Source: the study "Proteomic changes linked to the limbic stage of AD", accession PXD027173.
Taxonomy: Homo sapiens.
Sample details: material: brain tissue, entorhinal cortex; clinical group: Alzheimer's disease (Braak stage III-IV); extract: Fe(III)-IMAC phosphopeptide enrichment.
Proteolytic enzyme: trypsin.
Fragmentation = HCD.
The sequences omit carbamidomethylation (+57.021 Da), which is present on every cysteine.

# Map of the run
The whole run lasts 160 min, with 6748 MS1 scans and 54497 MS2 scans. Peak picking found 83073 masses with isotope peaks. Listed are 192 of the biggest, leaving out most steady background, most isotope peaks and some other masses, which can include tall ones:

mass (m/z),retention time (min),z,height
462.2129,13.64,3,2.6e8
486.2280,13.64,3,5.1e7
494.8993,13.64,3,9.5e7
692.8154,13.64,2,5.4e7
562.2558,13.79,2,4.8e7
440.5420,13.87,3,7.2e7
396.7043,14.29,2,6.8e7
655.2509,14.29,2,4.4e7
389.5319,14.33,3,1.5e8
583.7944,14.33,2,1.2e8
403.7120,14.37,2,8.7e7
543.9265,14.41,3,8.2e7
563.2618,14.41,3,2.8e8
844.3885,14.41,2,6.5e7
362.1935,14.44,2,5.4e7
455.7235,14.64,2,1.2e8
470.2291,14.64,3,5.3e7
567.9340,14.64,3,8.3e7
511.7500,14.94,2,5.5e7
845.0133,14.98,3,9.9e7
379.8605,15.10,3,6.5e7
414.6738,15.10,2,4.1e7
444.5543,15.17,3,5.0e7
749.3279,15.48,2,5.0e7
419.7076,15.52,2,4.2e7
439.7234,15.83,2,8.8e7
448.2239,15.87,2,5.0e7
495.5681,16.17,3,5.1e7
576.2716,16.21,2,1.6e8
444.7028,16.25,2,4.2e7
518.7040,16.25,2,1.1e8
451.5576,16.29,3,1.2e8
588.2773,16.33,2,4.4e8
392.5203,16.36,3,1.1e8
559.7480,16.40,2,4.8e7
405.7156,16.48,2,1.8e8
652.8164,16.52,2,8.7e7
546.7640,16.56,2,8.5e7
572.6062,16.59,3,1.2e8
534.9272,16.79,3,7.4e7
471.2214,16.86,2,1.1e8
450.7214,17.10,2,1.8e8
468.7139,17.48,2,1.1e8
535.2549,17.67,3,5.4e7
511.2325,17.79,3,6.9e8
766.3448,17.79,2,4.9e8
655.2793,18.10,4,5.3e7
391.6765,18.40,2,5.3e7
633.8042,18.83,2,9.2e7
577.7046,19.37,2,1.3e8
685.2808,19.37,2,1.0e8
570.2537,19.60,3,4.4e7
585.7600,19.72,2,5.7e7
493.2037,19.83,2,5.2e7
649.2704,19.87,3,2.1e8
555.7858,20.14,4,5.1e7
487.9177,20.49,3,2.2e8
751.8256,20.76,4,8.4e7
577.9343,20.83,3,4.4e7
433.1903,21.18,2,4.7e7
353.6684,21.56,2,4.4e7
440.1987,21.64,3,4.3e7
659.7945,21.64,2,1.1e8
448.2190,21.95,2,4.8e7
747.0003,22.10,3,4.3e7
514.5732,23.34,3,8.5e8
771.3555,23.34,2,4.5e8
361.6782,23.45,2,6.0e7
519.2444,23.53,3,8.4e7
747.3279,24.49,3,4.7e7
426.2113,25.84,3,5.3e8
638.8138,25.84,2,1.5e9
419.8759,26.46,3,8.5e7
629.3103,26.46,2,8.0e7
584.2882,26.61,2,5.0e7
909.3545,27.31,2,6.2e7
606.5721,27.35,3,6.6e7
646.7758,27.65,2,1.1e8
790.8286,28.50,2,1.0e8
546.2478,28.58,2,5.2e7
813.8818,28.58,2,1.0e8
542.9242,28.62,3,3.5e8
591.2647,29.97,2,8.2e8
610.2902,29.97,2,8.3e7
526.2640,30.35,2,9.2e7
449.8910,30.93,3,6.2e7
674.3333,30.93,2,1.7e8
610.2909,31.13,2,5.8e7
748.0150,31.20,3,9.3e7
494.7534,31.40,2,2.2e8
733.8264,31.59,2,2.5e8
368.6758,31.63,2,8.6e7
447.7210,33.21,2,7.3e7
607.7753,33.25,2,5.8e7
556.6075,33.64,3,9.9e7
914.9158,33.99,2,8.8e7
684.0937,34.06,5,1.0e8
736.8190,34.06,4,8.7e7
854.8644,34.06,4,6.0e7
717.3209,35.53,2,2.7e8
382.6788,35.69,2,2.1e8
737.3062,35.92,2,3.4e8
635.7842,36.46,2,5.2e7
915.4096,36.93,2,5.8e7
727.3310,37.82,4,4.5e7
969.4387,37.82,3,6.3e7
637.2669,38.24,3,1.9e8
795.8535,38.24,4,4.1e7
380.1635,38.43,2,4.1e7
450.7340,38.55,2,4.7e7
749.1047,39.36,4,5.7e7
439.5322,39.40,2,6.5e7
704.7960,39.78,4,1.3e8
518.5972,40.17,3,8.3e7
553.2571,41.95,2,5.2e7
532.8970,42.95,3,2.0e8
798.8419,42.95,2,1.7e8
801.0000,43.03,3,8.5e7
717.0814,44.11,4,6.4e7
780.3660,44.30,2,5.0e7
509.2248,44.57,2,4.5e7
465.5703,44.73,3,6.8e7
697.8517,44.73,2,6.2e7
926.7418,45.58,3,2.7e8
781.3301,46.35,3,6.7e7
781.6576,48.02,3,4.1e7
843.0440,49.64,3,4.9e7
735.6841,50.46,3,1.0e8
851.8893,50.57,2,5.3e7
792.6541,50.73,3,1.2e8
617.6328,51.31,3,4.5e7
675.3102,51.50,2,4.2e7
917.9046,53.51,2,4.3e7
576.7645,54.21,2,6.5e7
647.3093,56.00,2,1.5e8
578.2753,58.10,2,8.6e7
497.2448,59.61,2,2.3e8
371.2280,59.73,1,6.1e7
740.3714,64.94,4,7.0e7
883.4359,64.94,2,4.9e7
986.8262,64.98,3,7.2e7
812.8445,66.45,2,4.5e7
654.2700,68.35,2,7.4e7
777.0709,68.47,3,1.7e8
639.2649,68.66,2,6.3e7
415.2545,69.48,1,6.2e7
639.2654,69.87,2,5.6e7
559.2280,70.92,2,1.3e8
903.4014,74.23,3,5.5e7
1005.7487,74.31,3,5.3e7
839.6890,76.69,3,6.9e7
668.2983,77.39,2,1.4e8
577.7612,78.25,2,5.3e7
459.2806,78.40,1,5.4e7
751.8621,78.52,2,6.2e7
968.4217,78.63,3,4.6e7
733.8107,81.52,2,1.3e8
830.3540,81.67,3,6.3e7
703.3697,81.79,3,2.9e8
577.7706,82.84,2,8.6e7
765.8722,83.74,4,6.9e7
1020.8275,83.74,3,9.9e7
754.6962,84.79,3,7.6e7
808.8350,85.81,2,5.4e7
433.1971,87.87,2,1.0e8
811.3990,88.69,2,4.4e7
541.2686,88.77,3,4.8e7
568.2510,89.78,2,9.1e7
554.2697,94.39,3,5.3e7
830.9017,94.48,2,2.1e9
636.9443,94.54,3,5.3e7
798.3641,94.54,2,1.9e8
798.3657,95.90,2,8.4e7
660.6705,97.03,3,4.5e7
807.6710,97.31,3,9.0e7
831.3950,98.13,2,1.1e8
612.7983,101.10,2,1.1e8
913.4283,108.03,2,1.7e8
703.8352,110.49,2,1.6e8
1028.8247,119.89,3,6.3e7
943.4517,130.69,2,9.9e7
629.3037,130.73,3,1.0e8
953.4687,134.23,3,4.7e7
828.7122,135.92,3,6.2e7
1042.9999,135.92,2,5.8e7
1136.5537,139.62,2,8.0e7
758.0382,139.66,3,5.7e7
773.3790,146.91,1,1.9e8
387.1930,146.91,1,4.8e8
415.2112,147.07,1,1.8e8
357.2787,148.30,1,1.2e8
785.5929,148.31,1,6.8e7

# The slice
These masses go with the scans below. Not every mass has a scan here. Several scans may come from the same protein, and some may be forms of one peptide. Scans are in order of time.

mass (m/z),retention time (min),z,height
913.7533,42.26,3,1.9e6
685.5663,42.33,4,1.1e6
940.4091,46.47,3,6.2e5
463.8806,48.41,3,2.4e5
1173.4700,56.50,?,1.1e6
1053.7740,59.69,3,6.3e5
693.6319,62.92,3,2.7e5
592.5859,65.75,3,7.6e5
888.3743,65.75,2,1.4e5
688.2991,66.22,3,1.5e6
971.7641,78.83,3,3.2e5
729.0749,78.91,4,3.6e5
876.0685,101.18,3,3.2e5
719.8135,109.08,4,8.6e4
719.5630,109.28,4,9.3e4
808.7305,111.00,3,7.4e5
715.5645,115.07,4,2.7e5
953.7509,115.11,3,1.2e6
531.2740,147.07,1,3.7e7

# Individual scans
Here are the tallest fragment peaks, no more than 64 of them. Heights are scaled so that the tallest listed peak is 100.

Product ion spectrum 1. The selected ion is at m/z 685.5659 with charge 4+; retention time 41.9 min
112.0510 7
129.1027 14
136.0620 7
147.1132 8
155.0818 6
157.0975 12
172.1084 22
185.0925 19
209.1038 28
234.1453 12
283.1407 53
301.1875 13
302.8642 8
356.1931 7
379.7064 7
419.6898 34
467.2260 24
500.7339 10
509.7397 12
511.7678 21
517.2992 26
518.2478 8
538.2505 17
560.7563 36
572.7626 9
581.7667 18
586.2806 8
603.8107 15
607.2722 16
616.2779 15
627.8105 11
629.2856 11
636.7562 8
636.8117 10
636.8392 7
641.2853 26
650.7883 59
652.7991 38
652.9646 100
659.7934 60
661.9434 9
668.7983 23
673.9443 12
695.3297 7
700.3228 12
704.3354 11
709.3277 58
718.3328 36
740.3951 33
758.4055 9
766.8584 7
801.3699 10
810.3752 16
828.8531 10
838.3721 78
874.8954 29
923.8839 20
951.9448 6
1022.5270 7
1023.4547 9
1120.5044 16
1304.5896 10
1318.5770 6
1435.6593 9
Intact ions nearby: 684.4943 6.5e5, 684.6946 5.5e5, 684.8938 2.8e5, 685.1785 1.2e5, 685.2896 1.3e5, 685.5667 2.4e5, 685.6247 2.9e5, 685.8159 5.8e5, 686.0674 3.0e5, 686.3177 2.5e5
Proposed sequence: GSHVHSGPTSAGSSSVPSPGQPGS[Phospho]PSVSK (fairly confident)
Marked peaks:
m/z 838.3721: y8
m/z 659.7934: b15-H2O^2
m/z 709.3277: b16-H2O^2
m/z 283.1407: PGQ internal
m/z 652.7991: y13^2
m/z 560.7563: y11^2
m/z 718.3328: b16^2
m/z 419.6898: y8^2
m/z 740.3951: y8-H3PO4
m/z 517.2992: y5
m/z 467.2260: PSPGQ internal
m/z 668.7983: b15^2
m/z 511.7678: y11-H3PO4^2
m/z 185.0925: PS internal
m/z 581.7667: b13^2
m/z 538.2505: b12^2
m/z 1120.5044: y11
m/z 810.3752: b18^2
m/z 616.2779: b14-H2O^2
m/z 603.8107: y13-H3PO4^2
m/z 129.1027: y1-H2O
m/z 234.1453: y2
m/z 509.7397: b11^2
m/z 157.0975: PS-CO internal
m/z 801.3699: b18-H2O^2
m/z 1304.5896: y13
m/z 500.7339: b11-H2O^2
m/z 572.7626: b13-H2O^2
m/z 1023.4547: y10
m/z 1435.6593: b16
m/z 518.2478: b5
m/z 147.1132: y1
m/z 1022.5270: y11-H3PO4
m/z 766.8584: b17^2
m/z 155.0818: GP internal
m/z 1318.5770: b15-H2O

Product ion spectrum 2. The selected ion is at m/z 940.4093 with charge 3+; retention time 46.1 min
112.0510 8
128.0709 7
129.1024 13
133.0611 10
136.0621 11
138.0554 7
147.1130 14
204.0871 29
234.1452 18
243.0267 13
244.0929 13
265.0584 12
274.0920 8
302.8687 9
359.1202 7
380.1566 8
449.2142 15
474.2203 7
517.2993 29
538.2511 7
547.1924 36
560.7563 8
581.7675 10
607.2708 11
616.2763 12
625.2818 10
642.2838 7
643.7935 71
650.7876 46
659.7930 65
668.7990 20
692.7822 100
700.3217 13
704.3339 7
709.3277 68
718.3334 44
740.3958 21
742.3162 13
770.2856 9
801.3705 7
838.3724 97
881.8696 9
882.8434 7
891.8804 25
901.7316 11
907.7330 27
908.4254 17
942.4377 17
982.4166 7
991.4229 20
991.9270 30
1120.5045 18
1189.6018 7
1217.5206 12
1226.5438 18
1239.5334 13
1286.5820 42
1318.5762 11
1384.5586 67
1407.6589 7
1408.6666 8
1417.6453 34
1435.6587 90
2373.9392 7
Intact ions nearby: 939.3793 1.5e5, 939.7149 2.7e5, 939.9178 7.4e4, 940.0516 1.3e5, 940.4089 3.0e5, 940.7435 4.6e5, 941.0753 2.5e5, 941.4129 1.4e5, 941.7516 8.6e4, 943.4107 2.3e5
Relative to scan 1, the neutral mass is about 79.97 Da heavier. The peaks in common include scan 1's b16, b16^2, y1, y2, y5, y8, y11 and y11^2. Moved by the same mass, divided by the ion's charge: that scan's y13 to 1384.5586, y13^2 to 692.7822.
Proposed sequence: GSHVHSGPTSAGSSSVPS[Phospho]PGQPGS[Phospho]PSVSK (fairly confident)
Marked peaks:
m/z 692.7822: y13^2
m/z 838.3724: y8
m/z 1435.6587: b16
m/z 643.7935: y13-H3PO4^2
m/z 709.3277: b16-H2O^2
m/z 1384.5586: y13
m/z 659.7930: b15-H2O^2
m/z 718.3334: b16^2
m/z 1286.5820: y13-H3PO4
m/z 547.1924: PS[Phospho]PGQ internal
m/z 1417.6453: b16-H2O
m/z 991.9270: b21^2 M+1
m/z 517.2993: y5
m/z 740.3958: y8-H3PO4
m/z 991.4229: b21^2
m/z 668.7990: b15^2
m/z 1120.5045: y11
m/z 234.1452: y2
m/z 942.4377: b21-H3PO4^2
m/z 147.1130: y1
m/z 129.1024: y1-H2O
m/z 742.3162: y14^2
m/z 616.2763: b14-H2O^2
m/z 265.0584: PS[Phospho] internal
m/z 1318.5762: b15-H2O
m/z 625.2818: b14^2
m/z 581.7675: b13^2
m/z 560.7563: y11^2
m/z 1408.6666: a16 M+1
m/z 982.4166: b21-H2O^2
m/z 538.2511: b12^2
m/z 1407.6589: a16
m/z 474.2203: b10^2
m/z 801.3705: b18-H3PO4^2

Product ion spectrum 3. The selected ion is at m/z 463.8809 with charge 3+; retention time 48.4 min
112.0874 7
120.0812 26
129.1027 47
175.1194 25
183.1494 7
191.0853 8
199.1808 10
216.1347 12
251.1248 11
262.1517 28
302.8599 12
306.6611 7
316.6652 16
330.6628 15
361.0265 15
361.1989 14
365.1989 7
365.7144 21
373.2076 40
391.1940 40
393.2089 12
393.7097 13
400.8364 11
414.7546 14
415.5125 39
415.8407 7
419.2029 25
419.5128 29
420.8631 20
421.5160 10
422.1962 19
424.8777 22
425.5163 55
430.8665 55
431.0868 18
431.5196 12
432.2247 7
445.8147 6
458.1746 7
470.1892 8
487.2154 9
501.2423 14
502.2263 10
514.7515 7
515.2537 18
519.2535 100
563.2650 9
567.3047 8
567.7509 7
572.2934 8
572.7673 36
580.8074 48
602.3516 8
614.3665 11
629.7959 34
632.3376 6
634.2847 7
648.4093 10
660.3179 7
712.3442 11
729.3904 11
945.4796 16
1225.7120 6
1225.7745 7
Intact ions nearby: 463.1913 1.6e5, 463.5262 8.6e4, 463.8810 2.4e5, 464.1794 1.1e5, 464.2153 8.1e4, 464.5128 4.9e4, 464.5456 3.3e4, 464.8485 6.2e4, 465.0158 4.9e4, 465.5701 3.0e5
Proposed sequence: MSKFS[Phospho]PIQESR (confident)
Marked peaks:
m/z 519.2535: y4
m/z 580.8074: y10-H3PO4^2
m/z 391.1940: y3
m/z 629.7959: y10^2
m/z 262.1517: y2
m/z 120.0812: immonium F
m/z 175.1194: y1
m/z 945.4796: y8-H3PO4
m/z 330.6628: b6-H3PO4^2
m/z 501.2423: y4-H2O
m/z 251.1248: y4-H2O^2
m/z 729.3904: y6
m/z 502.2263: y4-NH3
m/z 563.2650: b5-H3PO4
m/z 191.0853: a2
m/z 365.1989: y6^2
m/z 660.3179: b6-H3PO4
m/z 112.0874: immonium R-NH3
m/z 632.3376: y5

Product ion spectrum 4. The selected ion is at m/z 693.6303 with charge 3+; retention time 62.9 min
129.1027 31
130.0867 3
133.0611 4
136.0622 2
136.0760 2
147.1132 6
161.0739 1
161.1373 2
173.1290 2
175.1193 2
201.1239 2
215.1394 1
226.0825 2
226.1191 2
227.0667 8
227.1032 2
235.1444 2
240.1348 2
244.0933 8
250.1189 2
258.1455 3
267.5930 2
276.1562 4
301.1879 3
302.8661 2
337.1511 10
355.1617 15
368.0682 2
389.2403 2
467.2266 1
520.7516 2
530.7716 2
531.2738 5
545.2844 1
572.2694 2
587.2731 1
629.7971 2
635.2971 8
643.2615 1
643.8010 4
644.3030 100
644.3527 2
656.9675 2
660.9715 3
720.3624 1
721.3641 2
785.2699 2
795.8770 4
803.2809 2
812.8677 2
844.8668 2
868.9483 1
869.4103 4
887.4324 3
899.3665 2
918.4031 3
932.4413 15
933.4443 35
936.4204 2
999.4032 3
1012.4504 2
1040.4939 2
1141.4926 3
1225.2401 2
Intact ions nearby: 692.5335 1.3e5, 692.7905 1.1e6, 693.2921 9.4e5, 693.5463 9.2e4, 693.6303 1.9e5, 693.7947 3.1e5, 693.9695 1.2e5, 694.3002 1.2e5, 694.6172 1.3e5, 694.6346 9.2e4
Proposed sequence: DQFGSSHS[Phospho]LPEVQQHM[Oxidation]R (tentative); or DQFGS[Phospho]SHSLPEVQQHM[Oxidation]R (doubtful); or DQFGSS[Phospho]HSLPEVQQHM[Oxidation]R (doubtful)
Too few site-determining ions to place the modification firmly.
Marked peaks (top candidate):
m/z 933.4443: y16-H3PO4^2
m/z 244.0933: b2
m/z 227.0667: b2-NH3
m/z 869.4103: y15-H3PO4^2
m/z 795.8770: y14-H3PO4^2
m/z 660.9715: prec-H3PO4^3
m/z 918.4031: y15^2
m/z 175.1193: y1
m/z 226.0825: b2-H2O
m/z 1040.4939: y8
m/z 844.8668: y14^2
m/z 812.8677: y14-CH4SO^2
m/z 520.7516: y8^2
m/z 587.2731: y4

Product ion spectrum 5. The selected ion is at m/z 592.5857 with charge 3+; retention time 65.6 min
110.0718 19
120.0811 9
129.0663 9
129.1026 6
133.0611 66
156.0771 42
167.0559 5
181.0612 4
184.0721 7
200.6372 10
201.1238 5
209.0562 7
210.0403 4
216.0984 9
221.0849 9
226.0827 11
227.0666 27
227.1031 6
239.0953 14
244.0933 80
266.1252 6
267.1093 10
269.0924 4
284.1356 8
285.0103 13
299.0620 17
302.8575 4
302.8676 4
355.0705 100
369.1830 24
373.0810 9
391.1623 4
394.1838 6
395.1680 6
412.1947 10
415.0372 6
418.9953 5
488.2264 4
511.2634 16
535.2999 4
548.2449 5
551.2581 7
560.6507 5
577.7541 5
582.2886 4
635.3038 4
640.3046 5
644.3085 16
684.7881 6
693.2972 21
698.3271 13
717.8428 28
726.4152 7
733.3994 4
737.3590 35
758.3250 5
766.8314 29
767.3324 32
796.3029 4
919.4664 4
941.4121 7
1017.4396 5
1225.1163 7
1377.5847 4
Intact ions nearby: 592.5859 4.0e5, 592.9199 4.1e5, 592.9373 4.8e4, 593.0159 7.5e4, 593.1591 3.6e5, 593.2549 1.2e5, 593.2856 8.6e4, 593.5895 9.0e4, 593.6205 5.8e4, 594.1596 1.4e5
Proposed sequence: DQFGSSHS[Phospho]LPEVQQH (confident)
Marked peaks:
m/z 244.0933: b2
m/z 156.0771: y1
m/z 737.3590: y6
m/z 767.3324: y13^2 M+1
m/z 766.8314: y13^2
m/z 717.8428: y13-H3PO4^2
m/z 227.0666: b2-NH3
m/z 369.1830: y6^2
m/z 693.2972: y12^2
m/z 110.0718: immonium H
m/z 511.2634: y4
m/z 644.3085: y12-H3PO4^2
m/z 226.0827: b2-H2O
m/z 267.1093: y2-NH3
m/z 412.1947: y3
m/z 120.0811: immonium F
m/z 216.0984: a2
m/z 284.1356: y2
m/z 941.4121: b9-H3PO4
m/z 227.1031: PE internal
m/z 394.1838: y3-H2O
m/z 684.7881: y12-NH3^2
m/z 266.1252: y2-H2O
m/z 395.1680: y3-NH3
m/z 1017.4396: y8
m/z 640.3046: y5
m/z 577.7541: y9^2
m/z 758.3250: y13-NH3^2
m/z 582.2886: PEVQQ internal
m/z 919.4664: y8-H3PO4
m/z 391.1623: b3

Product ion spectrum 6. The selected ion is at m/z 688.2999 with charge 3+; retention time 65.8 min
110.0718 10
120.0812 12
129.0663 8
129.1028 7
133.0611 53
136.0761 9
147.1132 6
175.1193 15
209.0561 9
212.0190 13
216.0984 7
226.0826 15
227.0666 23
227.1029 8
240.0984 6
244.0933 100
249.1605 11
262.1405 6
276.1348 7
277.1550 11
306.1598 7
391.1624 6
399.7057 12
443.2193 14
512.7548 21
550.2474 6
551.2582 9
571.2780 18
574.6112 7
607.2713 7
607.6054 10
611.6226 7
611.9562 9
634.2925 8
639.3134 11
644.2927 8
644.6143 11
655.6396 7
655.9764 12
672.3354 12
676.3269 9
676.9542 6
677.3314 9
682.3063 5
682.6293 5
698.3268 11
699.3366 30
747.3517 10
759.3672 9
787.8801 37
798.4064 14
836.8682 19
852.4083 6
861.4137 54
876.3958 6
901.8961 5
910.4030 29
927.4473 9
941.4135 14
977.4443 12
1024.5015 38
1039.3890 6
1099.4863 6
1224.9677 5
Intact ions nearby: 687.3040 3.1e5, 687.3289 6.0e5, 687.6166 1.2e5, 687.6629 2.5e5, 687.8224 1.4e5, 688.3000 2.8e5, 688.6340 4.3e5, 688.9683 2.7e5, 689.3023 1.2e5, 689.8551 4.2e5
Against scan 5, the neutral mass is about 287.14 Da heavier. Shared peaks include scan 5's b2 and b3. Shifted by that mass: scan 5's y1 to 443.2193 (y3 here), y2 to 571.2780 (y4 here), y3 to 699.3366 (y5 here), y4 to 798.4064 (y6 here), y5 to 927.4473 (y7 here).
Proposed sequence: DQFGSSHS[Phospho]LPEVQQHMR (fairly confident); or DQFGSS[Phospho]HSLPEVQQHMR (doubtful)
Too few site-determining ions to place the modification firmly.
Marked peaks (top candidate):
m/z 244.0933: b2
m/z 861.4137: y15-H3PO4^2
m/z 1024.5015: y8
m/z 787.8801: y14-H3PO4^2
m/z 699.3366: y5
m/z 910.4030: y15^2
m/z 227.0666: b2-NH3
m/z 512.7548: y8^2
m/z 836.8682: y14^2
m/z 571.2780: y4
m/z 175.1193: y1
m/z 226.0826: b2-H2O
m/z 941.4135: b9-H3PO4
m/z 443.2193: y3
m/z 798.4064: y6
m/z 655.9764: prec-H3PO4^3 M+1
m/z 399.7057: y6^2
m/z 120.0812: immonium F
m/z 672.3354: y11-H3PO4^2
m/z 607.6054: y15^3 M+1
m/z 110.0718: immonium H
m/z 759.3672: y13-H3PO4^2
m/z 927.4473: y7
m/z 227.1029: PE internal
m/z 655.6396: prec-H3PO4^3
m/z 607.2713: y15^3
m/z 216.0984: a2
m/z 276.1348: QF internal
m/z 306.1598: y2
m/z 1039.3890: b9
m/z 391.1624: b3
m/z 682.6293: prec-NH3^3
m/z 901.8961: y15-NH3^2

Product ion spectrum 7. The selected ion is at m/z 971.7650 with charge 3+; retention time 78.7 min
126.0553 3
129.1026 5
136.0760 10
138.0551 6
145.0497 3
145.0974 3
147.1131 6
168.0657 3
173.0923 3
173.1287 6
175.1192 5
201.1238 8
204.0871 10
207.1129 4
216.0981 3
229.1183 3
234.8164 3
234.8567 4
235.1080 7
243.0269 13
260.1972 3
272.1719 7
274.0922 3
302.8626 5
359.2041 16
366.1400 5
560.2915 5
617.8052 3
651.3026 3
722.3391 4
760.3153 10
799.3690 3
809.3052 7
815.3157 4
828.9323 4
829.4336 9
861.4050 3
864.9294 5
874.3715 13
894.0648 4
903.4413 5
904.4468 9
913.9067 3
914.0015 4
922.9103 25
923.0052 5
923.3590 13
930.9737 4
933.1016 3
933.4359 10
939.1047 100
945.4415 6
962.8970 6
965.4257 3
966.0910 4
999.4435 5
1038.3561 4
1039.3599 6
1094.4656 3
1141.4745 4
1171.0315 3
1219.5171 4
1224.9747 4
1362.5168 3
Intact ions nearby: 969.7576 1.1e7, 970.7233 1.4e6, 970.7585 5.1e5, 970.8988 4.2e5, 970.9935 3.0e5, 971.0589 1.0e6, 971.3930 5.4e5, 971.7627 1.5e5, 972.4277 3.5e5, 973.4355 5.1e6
Proposed sequence: AYLQGVAEDRDYMS[Phospho]DSEVSSTRPTR (leaning); or AYLQGVAEDRDY[Phospho]MSDSEVSSTRPTR (doubtful)
Too few site-determining ions to place the modification firmly.
Marked peaks (top candidate):
m/z 939.1047: prec-H3PO4^3
m/z 359.2041: y6^2
m/z 136.0760: immonium Y
m/z 235.1080: b2
m/z 175.1192: y1
m/z 560.2915: y10^2
m/z 207.1129: a2
m/z 1141.4745: y19^2
m/z 1219.5171: y21^2
m/z 966.0910: prec-NH3^3
m/z 799.3690: y14-H3PO4^2
m/z 617.8052: y11^2

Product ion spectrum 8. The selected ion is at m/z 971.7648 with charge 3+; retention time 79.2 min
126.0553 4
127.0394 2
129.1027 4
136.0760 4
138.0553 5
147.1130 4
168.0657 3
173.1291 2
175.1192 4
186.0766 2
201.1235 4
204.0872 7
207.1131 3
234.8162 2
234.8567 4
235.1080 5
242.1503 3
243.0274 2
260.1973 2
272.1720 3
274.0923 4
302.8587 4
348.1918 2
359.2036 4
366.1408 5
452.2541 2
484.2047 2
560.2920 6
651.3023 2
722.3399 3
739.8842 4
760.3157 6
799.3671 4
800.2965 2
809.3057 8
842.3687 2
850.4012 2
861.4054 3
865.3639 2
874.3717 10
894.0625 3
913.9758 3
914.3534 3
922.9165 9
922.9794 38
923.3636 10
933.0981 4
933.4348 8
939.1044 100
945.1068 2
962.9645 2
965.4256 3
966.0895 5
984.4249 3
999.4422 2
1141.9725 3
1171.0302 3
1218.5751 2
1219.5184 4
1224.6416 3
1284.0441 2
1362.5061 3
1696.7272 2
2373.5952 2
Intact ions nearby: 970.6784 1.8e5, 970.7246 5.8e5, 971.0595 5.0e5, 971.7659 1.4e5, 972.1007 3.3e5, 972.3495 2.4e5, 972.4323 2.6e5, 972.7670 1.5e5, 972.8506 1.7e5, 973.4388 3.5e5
Proposed sequence: AYLQGVAEDRDYMS[Phospho]DSEVSSTRPTR (fairly confident)
Marked peaks:
m/z 939.1044: prec-H3PO4^3
m/z 560.2920: y10^2
m/z 235.1080: b2
m/z 966.0895: prec-NH3^3
m/z 175.1192: y1
m/z 359.2036: y6^2
m/z 1219.5184: y21^2
m/z 136.0760: immonium Y
m/z 799.3671: y14-H3PO4^2
m/z 207.1131: a2
m/z 242.1503: LQ internal
m/z 1218.5751: b11
m/z 452.2541: y8^2
m/z 1696.7272: b15-H3PO4
m/z 348.1918: b3

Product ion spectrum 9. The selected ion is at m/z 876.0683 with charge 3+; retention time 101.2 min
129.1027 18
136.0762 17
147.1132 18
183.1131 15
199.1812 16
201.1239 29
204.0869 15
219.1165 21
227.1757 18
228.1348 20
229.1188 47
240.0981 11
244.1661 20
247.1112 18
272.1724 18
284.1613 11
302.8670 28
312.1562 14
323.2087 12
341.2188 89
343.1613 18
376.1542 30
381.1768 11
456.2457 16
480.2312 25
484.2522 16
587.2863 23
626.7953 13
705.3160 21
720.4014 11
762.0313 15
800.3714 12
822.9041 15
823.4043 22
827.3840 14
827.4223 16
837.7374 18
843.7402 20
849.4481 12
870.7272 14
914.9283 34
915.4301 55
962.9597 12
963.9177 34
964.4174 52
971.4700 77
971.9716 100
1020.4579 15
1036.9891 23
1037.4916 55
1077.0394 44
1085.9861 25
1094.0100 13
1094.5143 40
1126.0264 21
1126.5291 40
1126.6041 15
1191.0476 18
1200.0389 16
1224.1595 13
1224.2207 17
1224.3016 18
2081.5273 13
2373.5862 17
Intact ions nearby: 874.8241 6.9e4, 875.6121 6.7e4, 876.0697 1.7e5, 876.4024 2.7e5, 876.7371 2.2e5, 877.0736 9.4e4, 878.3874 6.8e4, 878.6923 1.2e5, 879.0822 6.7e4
Proposed sequence: LDLNMLS[Phospho]DSENSQHLELHEPPK (fairly confident); or LDLNMLSDSENS[Phospho]QHLELHEPPK (doubtful)
Too few site-determining ions to place the modification firmly.
Marked peaks (top candidate):
m/z 971.9716: y17-H3PO4^2 M+1
m/z 341.2188: y3
m/z 971.4700: y17-H3PO4^2
m/z 1037.4916: y18-H3PO4^2 M+1
m/z 915.4301: y16-H3PO4^2 M+1
m/z 964.4174: y16^2 M+1
m/z 229.1188: b2
m/z 1094.5143: b19-H3PO4^2
m/z 914.9283: y16-H3PO4^2
m/z 963.9177: y16^2
m/z 201.1239: a2
m/z 1085.9861: y18^2
m/z 1036.9891: y18-H3PO4^2
m/z 587.2863: b5
m/z 823.4043: y14^2 M+1
m/z 244.1661: y2
m/z 343.1613: DLN internal
m/z 147.1132: y1
m/z 129.1027: y1-H2O
m/z 456.2457: b4
m/z 1020.4579: y17^2
m/z 822.9041: y14^2
m/z 1094.0100: y19-H3PO4^2
m/z 849.4481: y7
m/z 323.2087: y3-H2O
m/z 720.4014: y6

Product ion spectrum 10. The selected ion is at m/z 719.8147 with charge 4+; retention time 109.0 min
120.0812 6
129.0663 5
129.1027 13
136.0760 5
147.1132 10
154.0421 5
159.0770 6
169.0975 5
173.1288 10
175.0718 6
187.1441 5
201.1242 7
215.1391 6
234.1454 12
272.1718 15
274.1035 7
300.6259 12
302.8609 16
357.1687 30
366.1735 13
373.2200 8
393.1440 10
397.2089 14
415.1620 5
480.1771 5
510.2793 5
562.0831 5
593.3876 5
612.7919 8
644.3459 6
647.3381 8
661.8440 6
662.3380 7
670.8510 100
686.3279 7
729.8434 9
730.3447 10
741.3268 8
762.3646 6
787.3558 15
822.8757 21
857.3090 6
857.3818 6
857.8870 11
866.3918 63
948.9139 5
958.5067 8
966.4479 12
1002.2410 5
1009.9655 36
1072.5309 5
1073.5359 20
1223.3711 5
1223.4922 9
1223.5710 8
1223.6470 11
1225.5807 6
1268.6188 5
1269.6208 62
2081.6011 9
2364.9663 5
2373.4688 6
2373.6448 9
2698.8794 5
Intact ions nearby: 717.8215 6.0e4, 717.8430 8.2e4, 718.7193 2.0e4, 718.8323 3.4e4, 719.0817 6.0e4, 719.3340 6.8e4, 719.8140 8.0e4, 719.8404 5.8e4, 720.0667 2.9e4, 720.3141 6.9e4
Proposed sequence: SSM[Oxidation]ASS[Phospho]PISSISADSFYADIDHHTPR selected as M+1 (fairly confident)
Marked peaks:
m/z 866.3918: y15^2
m/z 1009.9655: y18^2
m/z 822.8757: y14^2
m/z 787.3558: y13^2
m/z 272.1718: y2
m/z 966.4479: y17^2
m/z 857.8870: y15-H2O^2 M+1
m/z 393.1440: b4
m/z 730.3447: y12^2 M+1
m/z 729.8434: y12^2
m/z 612.7919: y10^2
m/z 647.3381: y5
m/z 373.2200: y3
m/z 686.3279: y11^2
m/z 274.1035: SAD internal
m/z 857.3818: y15-H2O^2
m/z 120.0812: immonium F
m/z 175.0718: b2
m/z 762.3646: y6
m/z 857.3090: b8
m/z 136.0760: immonium Y
m/z 510.2793: y4
m/z 480.1771: b5

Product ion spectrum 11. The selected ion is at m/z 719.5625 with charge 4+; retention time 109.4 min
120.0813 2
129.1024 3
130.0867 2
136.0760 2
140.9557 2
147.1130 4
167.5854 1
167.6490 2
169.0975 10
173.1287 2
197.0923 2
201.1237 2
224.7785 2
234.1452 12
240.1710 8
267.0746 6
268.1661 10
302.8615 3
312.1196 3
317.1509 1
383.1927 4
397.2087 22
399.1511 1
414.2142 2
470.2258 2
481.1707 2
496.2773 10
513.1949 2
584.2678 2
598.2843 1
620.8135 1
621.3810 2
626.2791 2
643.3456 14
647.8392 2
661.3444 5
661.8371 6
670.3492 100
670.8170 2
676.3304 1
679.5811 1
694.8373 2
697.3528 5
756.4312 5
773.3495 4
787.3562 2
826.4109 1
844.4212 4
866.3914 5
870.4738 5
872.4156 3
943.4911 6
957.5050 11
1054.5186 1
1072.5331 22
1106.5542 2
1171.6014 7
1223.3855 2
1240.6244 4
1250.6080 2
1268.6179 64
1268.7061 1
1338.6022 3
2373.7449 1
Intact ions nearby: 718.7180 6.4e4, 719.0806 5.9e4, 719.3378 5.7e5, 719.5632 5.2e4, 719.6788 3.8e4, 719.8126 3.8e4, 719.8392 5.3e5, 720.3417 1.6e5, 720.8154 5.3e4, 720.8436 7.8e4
Proposed sequence: SSM[Oxidation]ASS[Phospho]PISSISADSFYADIDHHTPR (doubtful); or S[Phospho]SM[Oxidation]ASSPISSISADSFYADIDHHTPR (doubtful); or SSM[Oxidation]AS[Phospho]SPISSISADSFYADIDHHTPR (doubtful); or SS[Phospho]M[Oxidation]ASSPISSISADSFYADIDHHTPR (doubtful)
Too few site-determining ions to place the modification firmly.
Marked peaks (top candidate):
m/z 866.3914: y15^2
m/z 136.0760: immonium Y
m/z 787.3562: y13^2
m/z 120.0813: immonium F

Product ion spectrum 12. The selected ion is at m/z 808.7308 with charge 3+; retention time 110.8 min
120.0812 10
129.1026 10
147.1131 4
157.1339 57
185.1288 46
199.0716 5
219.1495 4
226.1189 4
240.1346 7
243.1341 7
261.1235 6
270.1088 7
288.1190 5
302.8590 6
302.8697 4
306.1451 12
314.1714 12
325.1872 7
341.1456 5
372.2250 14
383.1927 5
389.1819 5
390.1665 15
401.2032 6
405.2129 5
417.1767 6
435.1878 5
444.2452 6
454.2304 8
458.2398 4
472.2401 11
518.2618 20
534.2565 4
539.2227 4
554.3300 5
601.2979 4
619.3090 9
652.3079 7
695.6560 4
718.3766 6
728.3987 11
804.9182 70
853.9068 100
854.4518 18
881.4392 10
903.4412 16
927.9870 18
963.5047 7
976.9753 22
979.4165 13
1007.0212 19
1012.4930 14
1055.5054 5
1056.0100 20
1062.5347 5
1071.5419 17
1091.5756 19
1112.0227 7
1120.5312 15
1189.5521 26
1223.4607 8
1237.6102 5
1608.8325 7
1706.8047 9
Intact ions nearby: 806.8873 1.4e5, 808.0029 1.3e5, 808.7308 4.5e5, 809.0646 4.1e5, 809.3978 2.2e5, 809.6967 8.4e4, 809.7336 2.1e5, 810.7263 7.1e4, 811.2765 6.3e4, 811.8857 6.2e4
Proposed sequence: ALESAFVPYEKPLPDDIS[Phospho]PQK (confident)
Marked peaks:
m/z 853.9068: y14^2
m/z 804.9182: y14-H3PO4^2
m/z 157.1339: a2
m/z 185.1288: b2
m/z 1189.5521: y10
m/z 976.9753: y16^2
m/z 1056.0100: y18^2
m/z 518.2618: PYEK internal
m/z 1007.0212: y18-H3PO4^2
m/z 1091.5756: y10-H3PO4
m/z 927.9870: y16-H3PO4^2
m/z 854.4518: y15-H3PO4^2
m/z 1071.5419: y19-H3PO4^2
m/z 903.4412: y15^2
m/z 390.1665: PYE internal
m/z 1120.5312: y19^2
m/z 1012.4930: y17^2
m/z 372.2250: y3
m/z 979.4165: y8
m/z 306.1451: SAF internal
m/z 314.1714: b3
m/z 472.2401: b5
m/z 728.3987: PYEKPL internal
m/z 120.0812: immonium F
m/z 881.4392: y8-H3PO4
m/z 129.1026: y1-H2O
m/z 619.3090: b6
m/z 1706.8047: y14
m/z 454.2304: b5-H2O
m/z 1112.0227: y19-NH3^2
m/z 652.3079: y5
m/z 243.1341: LE internal
m/z 1608.8325: y14-H3PO4
m/z 270.1088: ESA-H2O internal
m/z 963.5047: y17-H3PO4^2
m/z 261.1235: PY internal
m/z 444.2452: a5
m/z 401.2032: b4
m/z 718.3766: b7
m/z 383.1927: b4-H2O
m/z 405.2129: SAFV internal
m/z 435.1878: ESAF internal
m/z 554.3300: y5-H3PO4
m/z 288.1190: ESA internal
m/z 539.2227: y4
m/z 601.2979: b6-H2O
m/z 147.1131: y1
m/z 226.1189: PQ internal

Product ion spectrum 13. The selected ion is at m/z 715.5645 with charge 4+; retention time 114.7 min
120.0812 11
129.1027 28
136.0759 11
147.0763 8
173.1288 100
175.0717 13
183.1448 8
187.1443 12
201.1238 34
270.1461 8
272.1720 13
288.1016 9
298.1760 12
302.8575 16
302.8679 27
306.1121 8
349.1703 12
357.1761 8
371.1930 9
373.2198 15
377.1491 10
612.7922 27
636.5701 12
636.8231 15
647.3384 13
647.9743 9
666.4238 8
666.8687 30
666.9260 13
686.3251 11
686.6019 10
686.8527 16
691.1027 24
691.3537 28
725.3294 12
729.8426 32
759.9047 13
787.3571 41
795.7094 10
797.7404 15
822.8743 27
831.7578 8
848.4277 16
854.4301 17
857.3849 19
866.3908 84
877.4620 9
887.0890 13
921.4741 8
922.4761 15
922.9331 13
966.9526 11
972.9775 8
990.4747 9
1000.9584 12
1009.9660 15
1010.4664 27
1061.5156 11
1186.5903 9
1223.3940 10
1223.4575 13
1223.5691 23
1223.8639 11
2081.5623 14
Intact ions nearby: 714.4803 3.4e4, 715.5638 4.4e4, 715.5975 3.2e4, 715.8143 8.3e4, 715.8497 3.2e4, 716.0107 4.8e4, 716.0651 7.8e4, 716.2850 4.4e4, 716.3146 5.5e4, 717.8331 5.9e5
Proposed sequence: SSMASS[Phospho]PISSISADSFYADIDHHTPR (leaning); or SSMAS[Phospho]SPISSISADSFYADIDHHTPR (doubtful); or SSMASSPIS[Phospho]SISADSFYADIDHHTPR (doubtful)
Too few site-determining ions to place the modification firmly.
Marked peaks (top candidate):
m/z 866.3908: y15^2
m/z 787.3571: y13^2
m/z 729.8426: y12^2
m/z 612.7922: y10^2
m/z 1010.4664: y18^2 M+1
m/z 822.8743: y14^2
m/z 857.3849: y15-H2O^2
m/z 373.2198: y3
m/z 1009.9660: y18^2
m/z 647.3384: y5
m/z 175.0717: b2
m/z 922.9331: y16^2
m/z 272.1720: y2
m/z 298.1760: PIS internal
m/z 1000.9584: y18-H2O^2
m/z 686.3251: y11^2
m/z 1061.5156: y9
m/z 136.0759: immonium Y
m/z 120.0812: immonium F
m/z 377.1491: b4
m/z 288.1016: b3-H2O
m/z 990.4747: y8
m/z 306.1121: b3
m/z 147.0763: a2

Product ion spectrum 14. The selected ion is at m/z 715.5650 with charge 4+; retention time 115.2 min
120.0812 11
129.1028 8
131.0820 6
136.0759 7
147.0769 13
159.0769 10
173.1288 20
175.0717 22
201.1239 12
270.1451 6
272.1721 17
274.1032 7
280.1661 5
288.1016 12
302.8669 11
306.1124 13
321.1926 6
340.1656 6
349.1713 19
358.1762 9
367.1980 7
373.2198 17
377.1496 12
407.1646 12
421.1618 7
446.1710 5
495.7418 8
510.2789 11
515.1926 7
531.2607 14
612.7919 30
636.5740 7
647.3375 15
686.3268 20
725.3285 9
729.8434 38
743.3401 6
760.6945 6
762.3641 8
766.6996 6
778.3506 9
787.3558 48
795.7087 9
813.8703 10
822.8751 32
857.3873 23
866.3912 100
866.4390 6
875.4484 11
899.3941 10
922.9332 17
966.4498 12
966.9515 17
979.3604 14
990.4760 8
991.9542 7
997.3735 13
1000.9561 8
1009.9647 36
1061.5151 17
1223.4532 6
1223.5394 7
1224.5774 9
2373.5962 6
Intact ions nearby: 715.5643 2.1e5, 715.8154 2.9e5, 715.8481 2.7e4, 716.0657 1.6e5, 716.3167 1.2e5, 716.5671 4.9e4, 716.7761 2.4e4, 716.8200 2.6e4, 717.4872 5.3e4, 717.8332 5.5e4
Proposed sequence: SSMASS[Phospho]PISSISADSFYADIDHHTPR (leaning); or SSMAS[Phospho]SPISSISADSFYADIDHHTPR (doubtful)
Too few site-determining ions to place the modification firmly.
Marked peaks (top candidate):
m/z 866.3912: y15^2
m/z 787.3558: y13^2
m/z 729.8434: y12^2
m/z 1009.9647: y18^2
m/z 822.8751: y14^2
m/z 612.7919: y10^2
m/z 857.3873: y15-H2O^2
m/z 175.0717: b2
m/z 173.1288: IS-CO internal
m/z 686.3268: y11^2
m/z 966.9515: y17^2 M+1
m/z 272.1721: y2
m/z 373.2198: y3
m/z 922.9332: y16^2
m/z 1061.5151: y9
m/z 647.3375: y5
m/z 531.2607: y9^2
m/z 147.0769: a2
m/z 306.1124: b3
m/z 997.3735: b10-H2O
m/z 966.4498: y17^2
m/z 201.1239: IS internal
m/z 377.1496: b4
m/z 288.1016: b3-H2O
m/z 120.0812: immonium F
m/z 510.2789: y4
m/z 875.4484: y7
m/z 159.0769: AS internal
m/z 813.8703: y14-H2O^2
m/z 778.3506: y13-H2O^2
m/z 1224.5774: y10
m/z 762.3641: y6
m/z 990.4760: y8
m/z 1000.9561: y18-H2O^2
m/z 495.7418: y8^2
m/z 136.0759: immonium Y
m/z 274.1032: SAD internal
m/z 131.0820: AS-CO internal
m/z 743.3401: b8-H3PO4
m/z 446.1710: b5-H2O

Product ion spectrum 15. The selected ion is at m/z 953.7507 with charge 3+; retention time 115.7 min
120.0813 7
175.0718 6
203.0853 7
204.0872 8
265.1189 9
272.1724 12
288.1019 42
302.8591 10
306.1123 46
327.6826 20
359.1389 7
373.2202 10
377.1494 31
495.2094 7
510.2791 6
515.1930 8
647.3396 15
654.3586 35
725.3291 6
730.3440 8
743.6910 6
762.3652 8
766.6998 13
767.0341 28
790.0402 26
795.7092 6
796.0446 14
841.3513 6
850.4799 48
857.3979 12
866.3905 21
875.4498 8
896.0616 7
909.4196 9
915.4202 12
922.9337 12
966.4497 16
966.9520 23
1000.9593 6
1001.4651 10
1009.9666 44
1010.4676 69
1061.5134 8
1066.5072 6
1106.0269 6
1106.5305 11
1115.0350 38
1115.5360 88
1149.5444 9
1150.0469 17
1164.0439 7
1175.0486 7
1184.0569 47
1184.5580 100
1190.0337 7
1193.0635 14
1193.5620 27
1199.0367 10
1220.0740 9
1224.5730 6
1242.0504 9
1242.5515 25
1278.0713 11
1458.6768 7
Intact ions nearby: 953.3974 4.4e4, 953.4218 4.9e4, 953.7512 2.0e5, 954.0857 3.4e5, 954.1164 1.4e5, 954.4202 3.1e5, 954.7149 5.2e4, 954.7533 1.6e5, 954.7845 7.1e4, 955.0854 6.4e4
Proposed sequence: SSMASS[Phospho]PISSISADSFYADIDHHTPR (confident)
Marked peaks:
m/z 1115.5360: y20^2 M+1
m/z 1010.4676: y18^2 M+1
m/z 306.1123: b3
m/z 1009.9666: y18^2
m/z 288.1019: b3-H2O
m/z 1115.0350: y20^2
m/z 377.1494: b4
m/z 1193.5620: y22-H3PO4^2 M+1
m/z 1242.5515: y22^2 M+1
m/z 966.9520: y17^2 M+1
m/z 866.3905: y15^2
m/z 1150.0469: y21-H3PO4^2 M+1
m/z 966.4497: y17^2
m/z 647.3396: y5
m/z 1193.0635: y22-H3PO4^2
m/z 272.1724: y2
m/z 922.9337: y16^2
m/z 1106.5305: y20-NH3^2
m/z 373.2202: y3
m/z 1001.4651: y18-H2O^2 M+1
m/z 1242.0504: y22^2
m/z 1149.5444: y21-H3PO4^2
m/z 875.4498: y7
m/z 1061.5134: y9
m/z 762.3652: y6
m/z 120.0813: immonium F
m/z 359.1389: b4-H2O
m/z 1458.6768: y12
m/z 1066.5072: y19^2
m/z 510.2791: y4
m/z 1224.5730: y10
m/z 1000.9593: y18-H2O^2
m/z 175.0718: b2
m/z 1106.0269: y20-H2O^2

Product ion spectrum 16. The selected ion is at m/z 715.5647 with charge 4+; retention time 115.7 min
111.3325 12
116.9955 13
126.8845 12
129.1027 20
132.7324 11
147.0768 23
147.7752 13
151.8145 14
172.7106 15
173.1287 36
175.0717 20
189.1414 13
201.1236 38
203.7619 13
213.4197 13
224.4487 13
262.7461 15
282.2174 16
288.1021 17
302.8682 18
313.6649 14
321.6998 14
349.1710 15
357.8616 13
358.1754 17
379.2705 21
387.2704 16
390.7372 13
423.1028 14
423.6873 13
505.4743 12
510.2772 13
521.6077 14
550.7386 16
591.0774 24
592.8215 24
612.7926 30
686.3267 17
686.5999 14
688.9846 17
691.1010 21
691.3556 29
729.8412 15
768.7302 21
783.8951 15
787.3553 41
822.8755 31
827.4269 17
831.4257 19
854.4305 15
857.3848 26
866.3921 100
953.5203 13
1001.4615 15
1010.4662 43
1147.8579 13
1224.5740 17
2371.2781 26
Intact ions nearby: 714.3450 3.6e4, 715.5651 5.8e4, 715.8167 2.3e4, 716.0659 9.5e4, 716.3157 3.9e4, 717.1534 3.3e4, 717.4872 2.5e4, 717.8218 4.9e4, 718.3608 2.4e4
Same neutral mass as scan 15, at another charge and at about the same time. The peaks in common include scan 15's b2, y4, y10 and y15^2.
Proposed sequence: SSMASS[Phospho]PISSISADSFYADIDHHTPR (tentative); or SSMASSPIS[Phospho]SISADSFYADIDHHTPR (doubtful); or SSMAS[Phospho]SPISSISADSFYADIDHHTPR (doubtful); or SSMASSPISS[Phospho]ISADSFYADIDHHTPR (doubtful)
Too few site-determining ions to place the modification firmly.
Marked peaks (top candidate):
m/z 866.3921: y15^2
m/z 787.3553: y13^2
m/z 822.8755: y14^2
m/z 612.7926: y10^2
m/z 857.3848: y15-H2O^2
m/z 147.0768: a2
m/z 175.0717: b2
m/z 288.1021: b3-H2O
m/z 686.3267: y11^2
m/z 1224.5740: y10
m/z 729.8412: y12^2
m/z 1001.4615: y18-NH3^2
m/z 510.2772: y4

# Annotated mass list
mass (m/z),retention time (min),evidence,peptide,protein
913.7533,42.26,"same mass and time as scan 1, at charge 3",GSHVHSGPTSAGSSSVPSPGQPGS[Phospho]PSVSK,PCLO
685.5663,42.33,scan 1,GSHVHSGPTSAGSSSVPSPGQPGS[Phospho]PSVSK,PCLO
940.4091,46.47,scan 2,GSHVHSGPTSAGSSSVPS[Phospho]PGQPGS[Phospho]PSVSK,PCLO
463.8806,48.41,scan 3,MSKFS[Phospho]PIQESR,PCLO
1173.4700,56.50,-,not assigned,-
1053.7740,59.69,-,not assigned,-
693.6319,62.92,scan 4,DQFGSSHS[Phospho]LPEVQQHM[Oxidation]R (site uncertain),PCLO
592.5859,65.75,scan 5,DQFGSSHS[Phospho]LPEVQQH,PCLO
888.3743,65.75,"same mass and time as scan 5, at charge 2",DQFGSSHS[Phospho]LPEVQQH,PCLO
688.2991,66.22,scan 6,DQFGSSHS[Phospho]LPEVQQHMR (site uncertain),PCLO
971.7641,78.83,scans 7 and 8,AYLQGVAEDRDYMS[Phospho]DSEVSSTRPTR,PCLO
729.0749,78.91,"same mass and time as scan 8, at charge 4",AYLQGVAEDRDYMS[Phospho]DSEVSSTRPTR,PCLO
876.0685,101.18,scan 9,LDLNMLS[Phospho]DSENSQHLELHEPPK (site uncertain),PCLO
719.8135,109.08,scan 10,SSM[Oxidation]ASS[Phospho]PISSISADSFYADIDHHTPR selected as M+1,PCLO
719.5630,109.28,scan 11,SSM[Oxidation]ASS[Phospho]PISSISADSFYADIDHHTPR (only a guess),"PCLO, if the peptide is right"
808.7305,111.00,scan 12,ALESAFVPYEKPLPDDIS[Phospho]PQK,PCLO
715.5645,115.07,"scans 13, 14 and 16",SSMASS[Phospho]PISSISADSFYADIDHHTPR (site uncertain),PCLO
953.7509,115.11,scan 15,SSMASS[Phospho]PISSISADSFYADIDHHTPR,PCLO
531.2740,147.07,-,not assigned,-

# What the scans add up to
- Scans 1, 2, 3, 4, 5, 6, 7, 8, 9, 10, 12, 13, 14, 15 and 16: 8 peptides of Protein piccolo (PCLO, Q9Y6V0). These scans cover residues 3635-3655, 3822-3846, 4019-4044, 4200-4210, 4390-4406, 4588-4609 and 4647-4675 of its 5142 residues. Scan 11 may belong here too.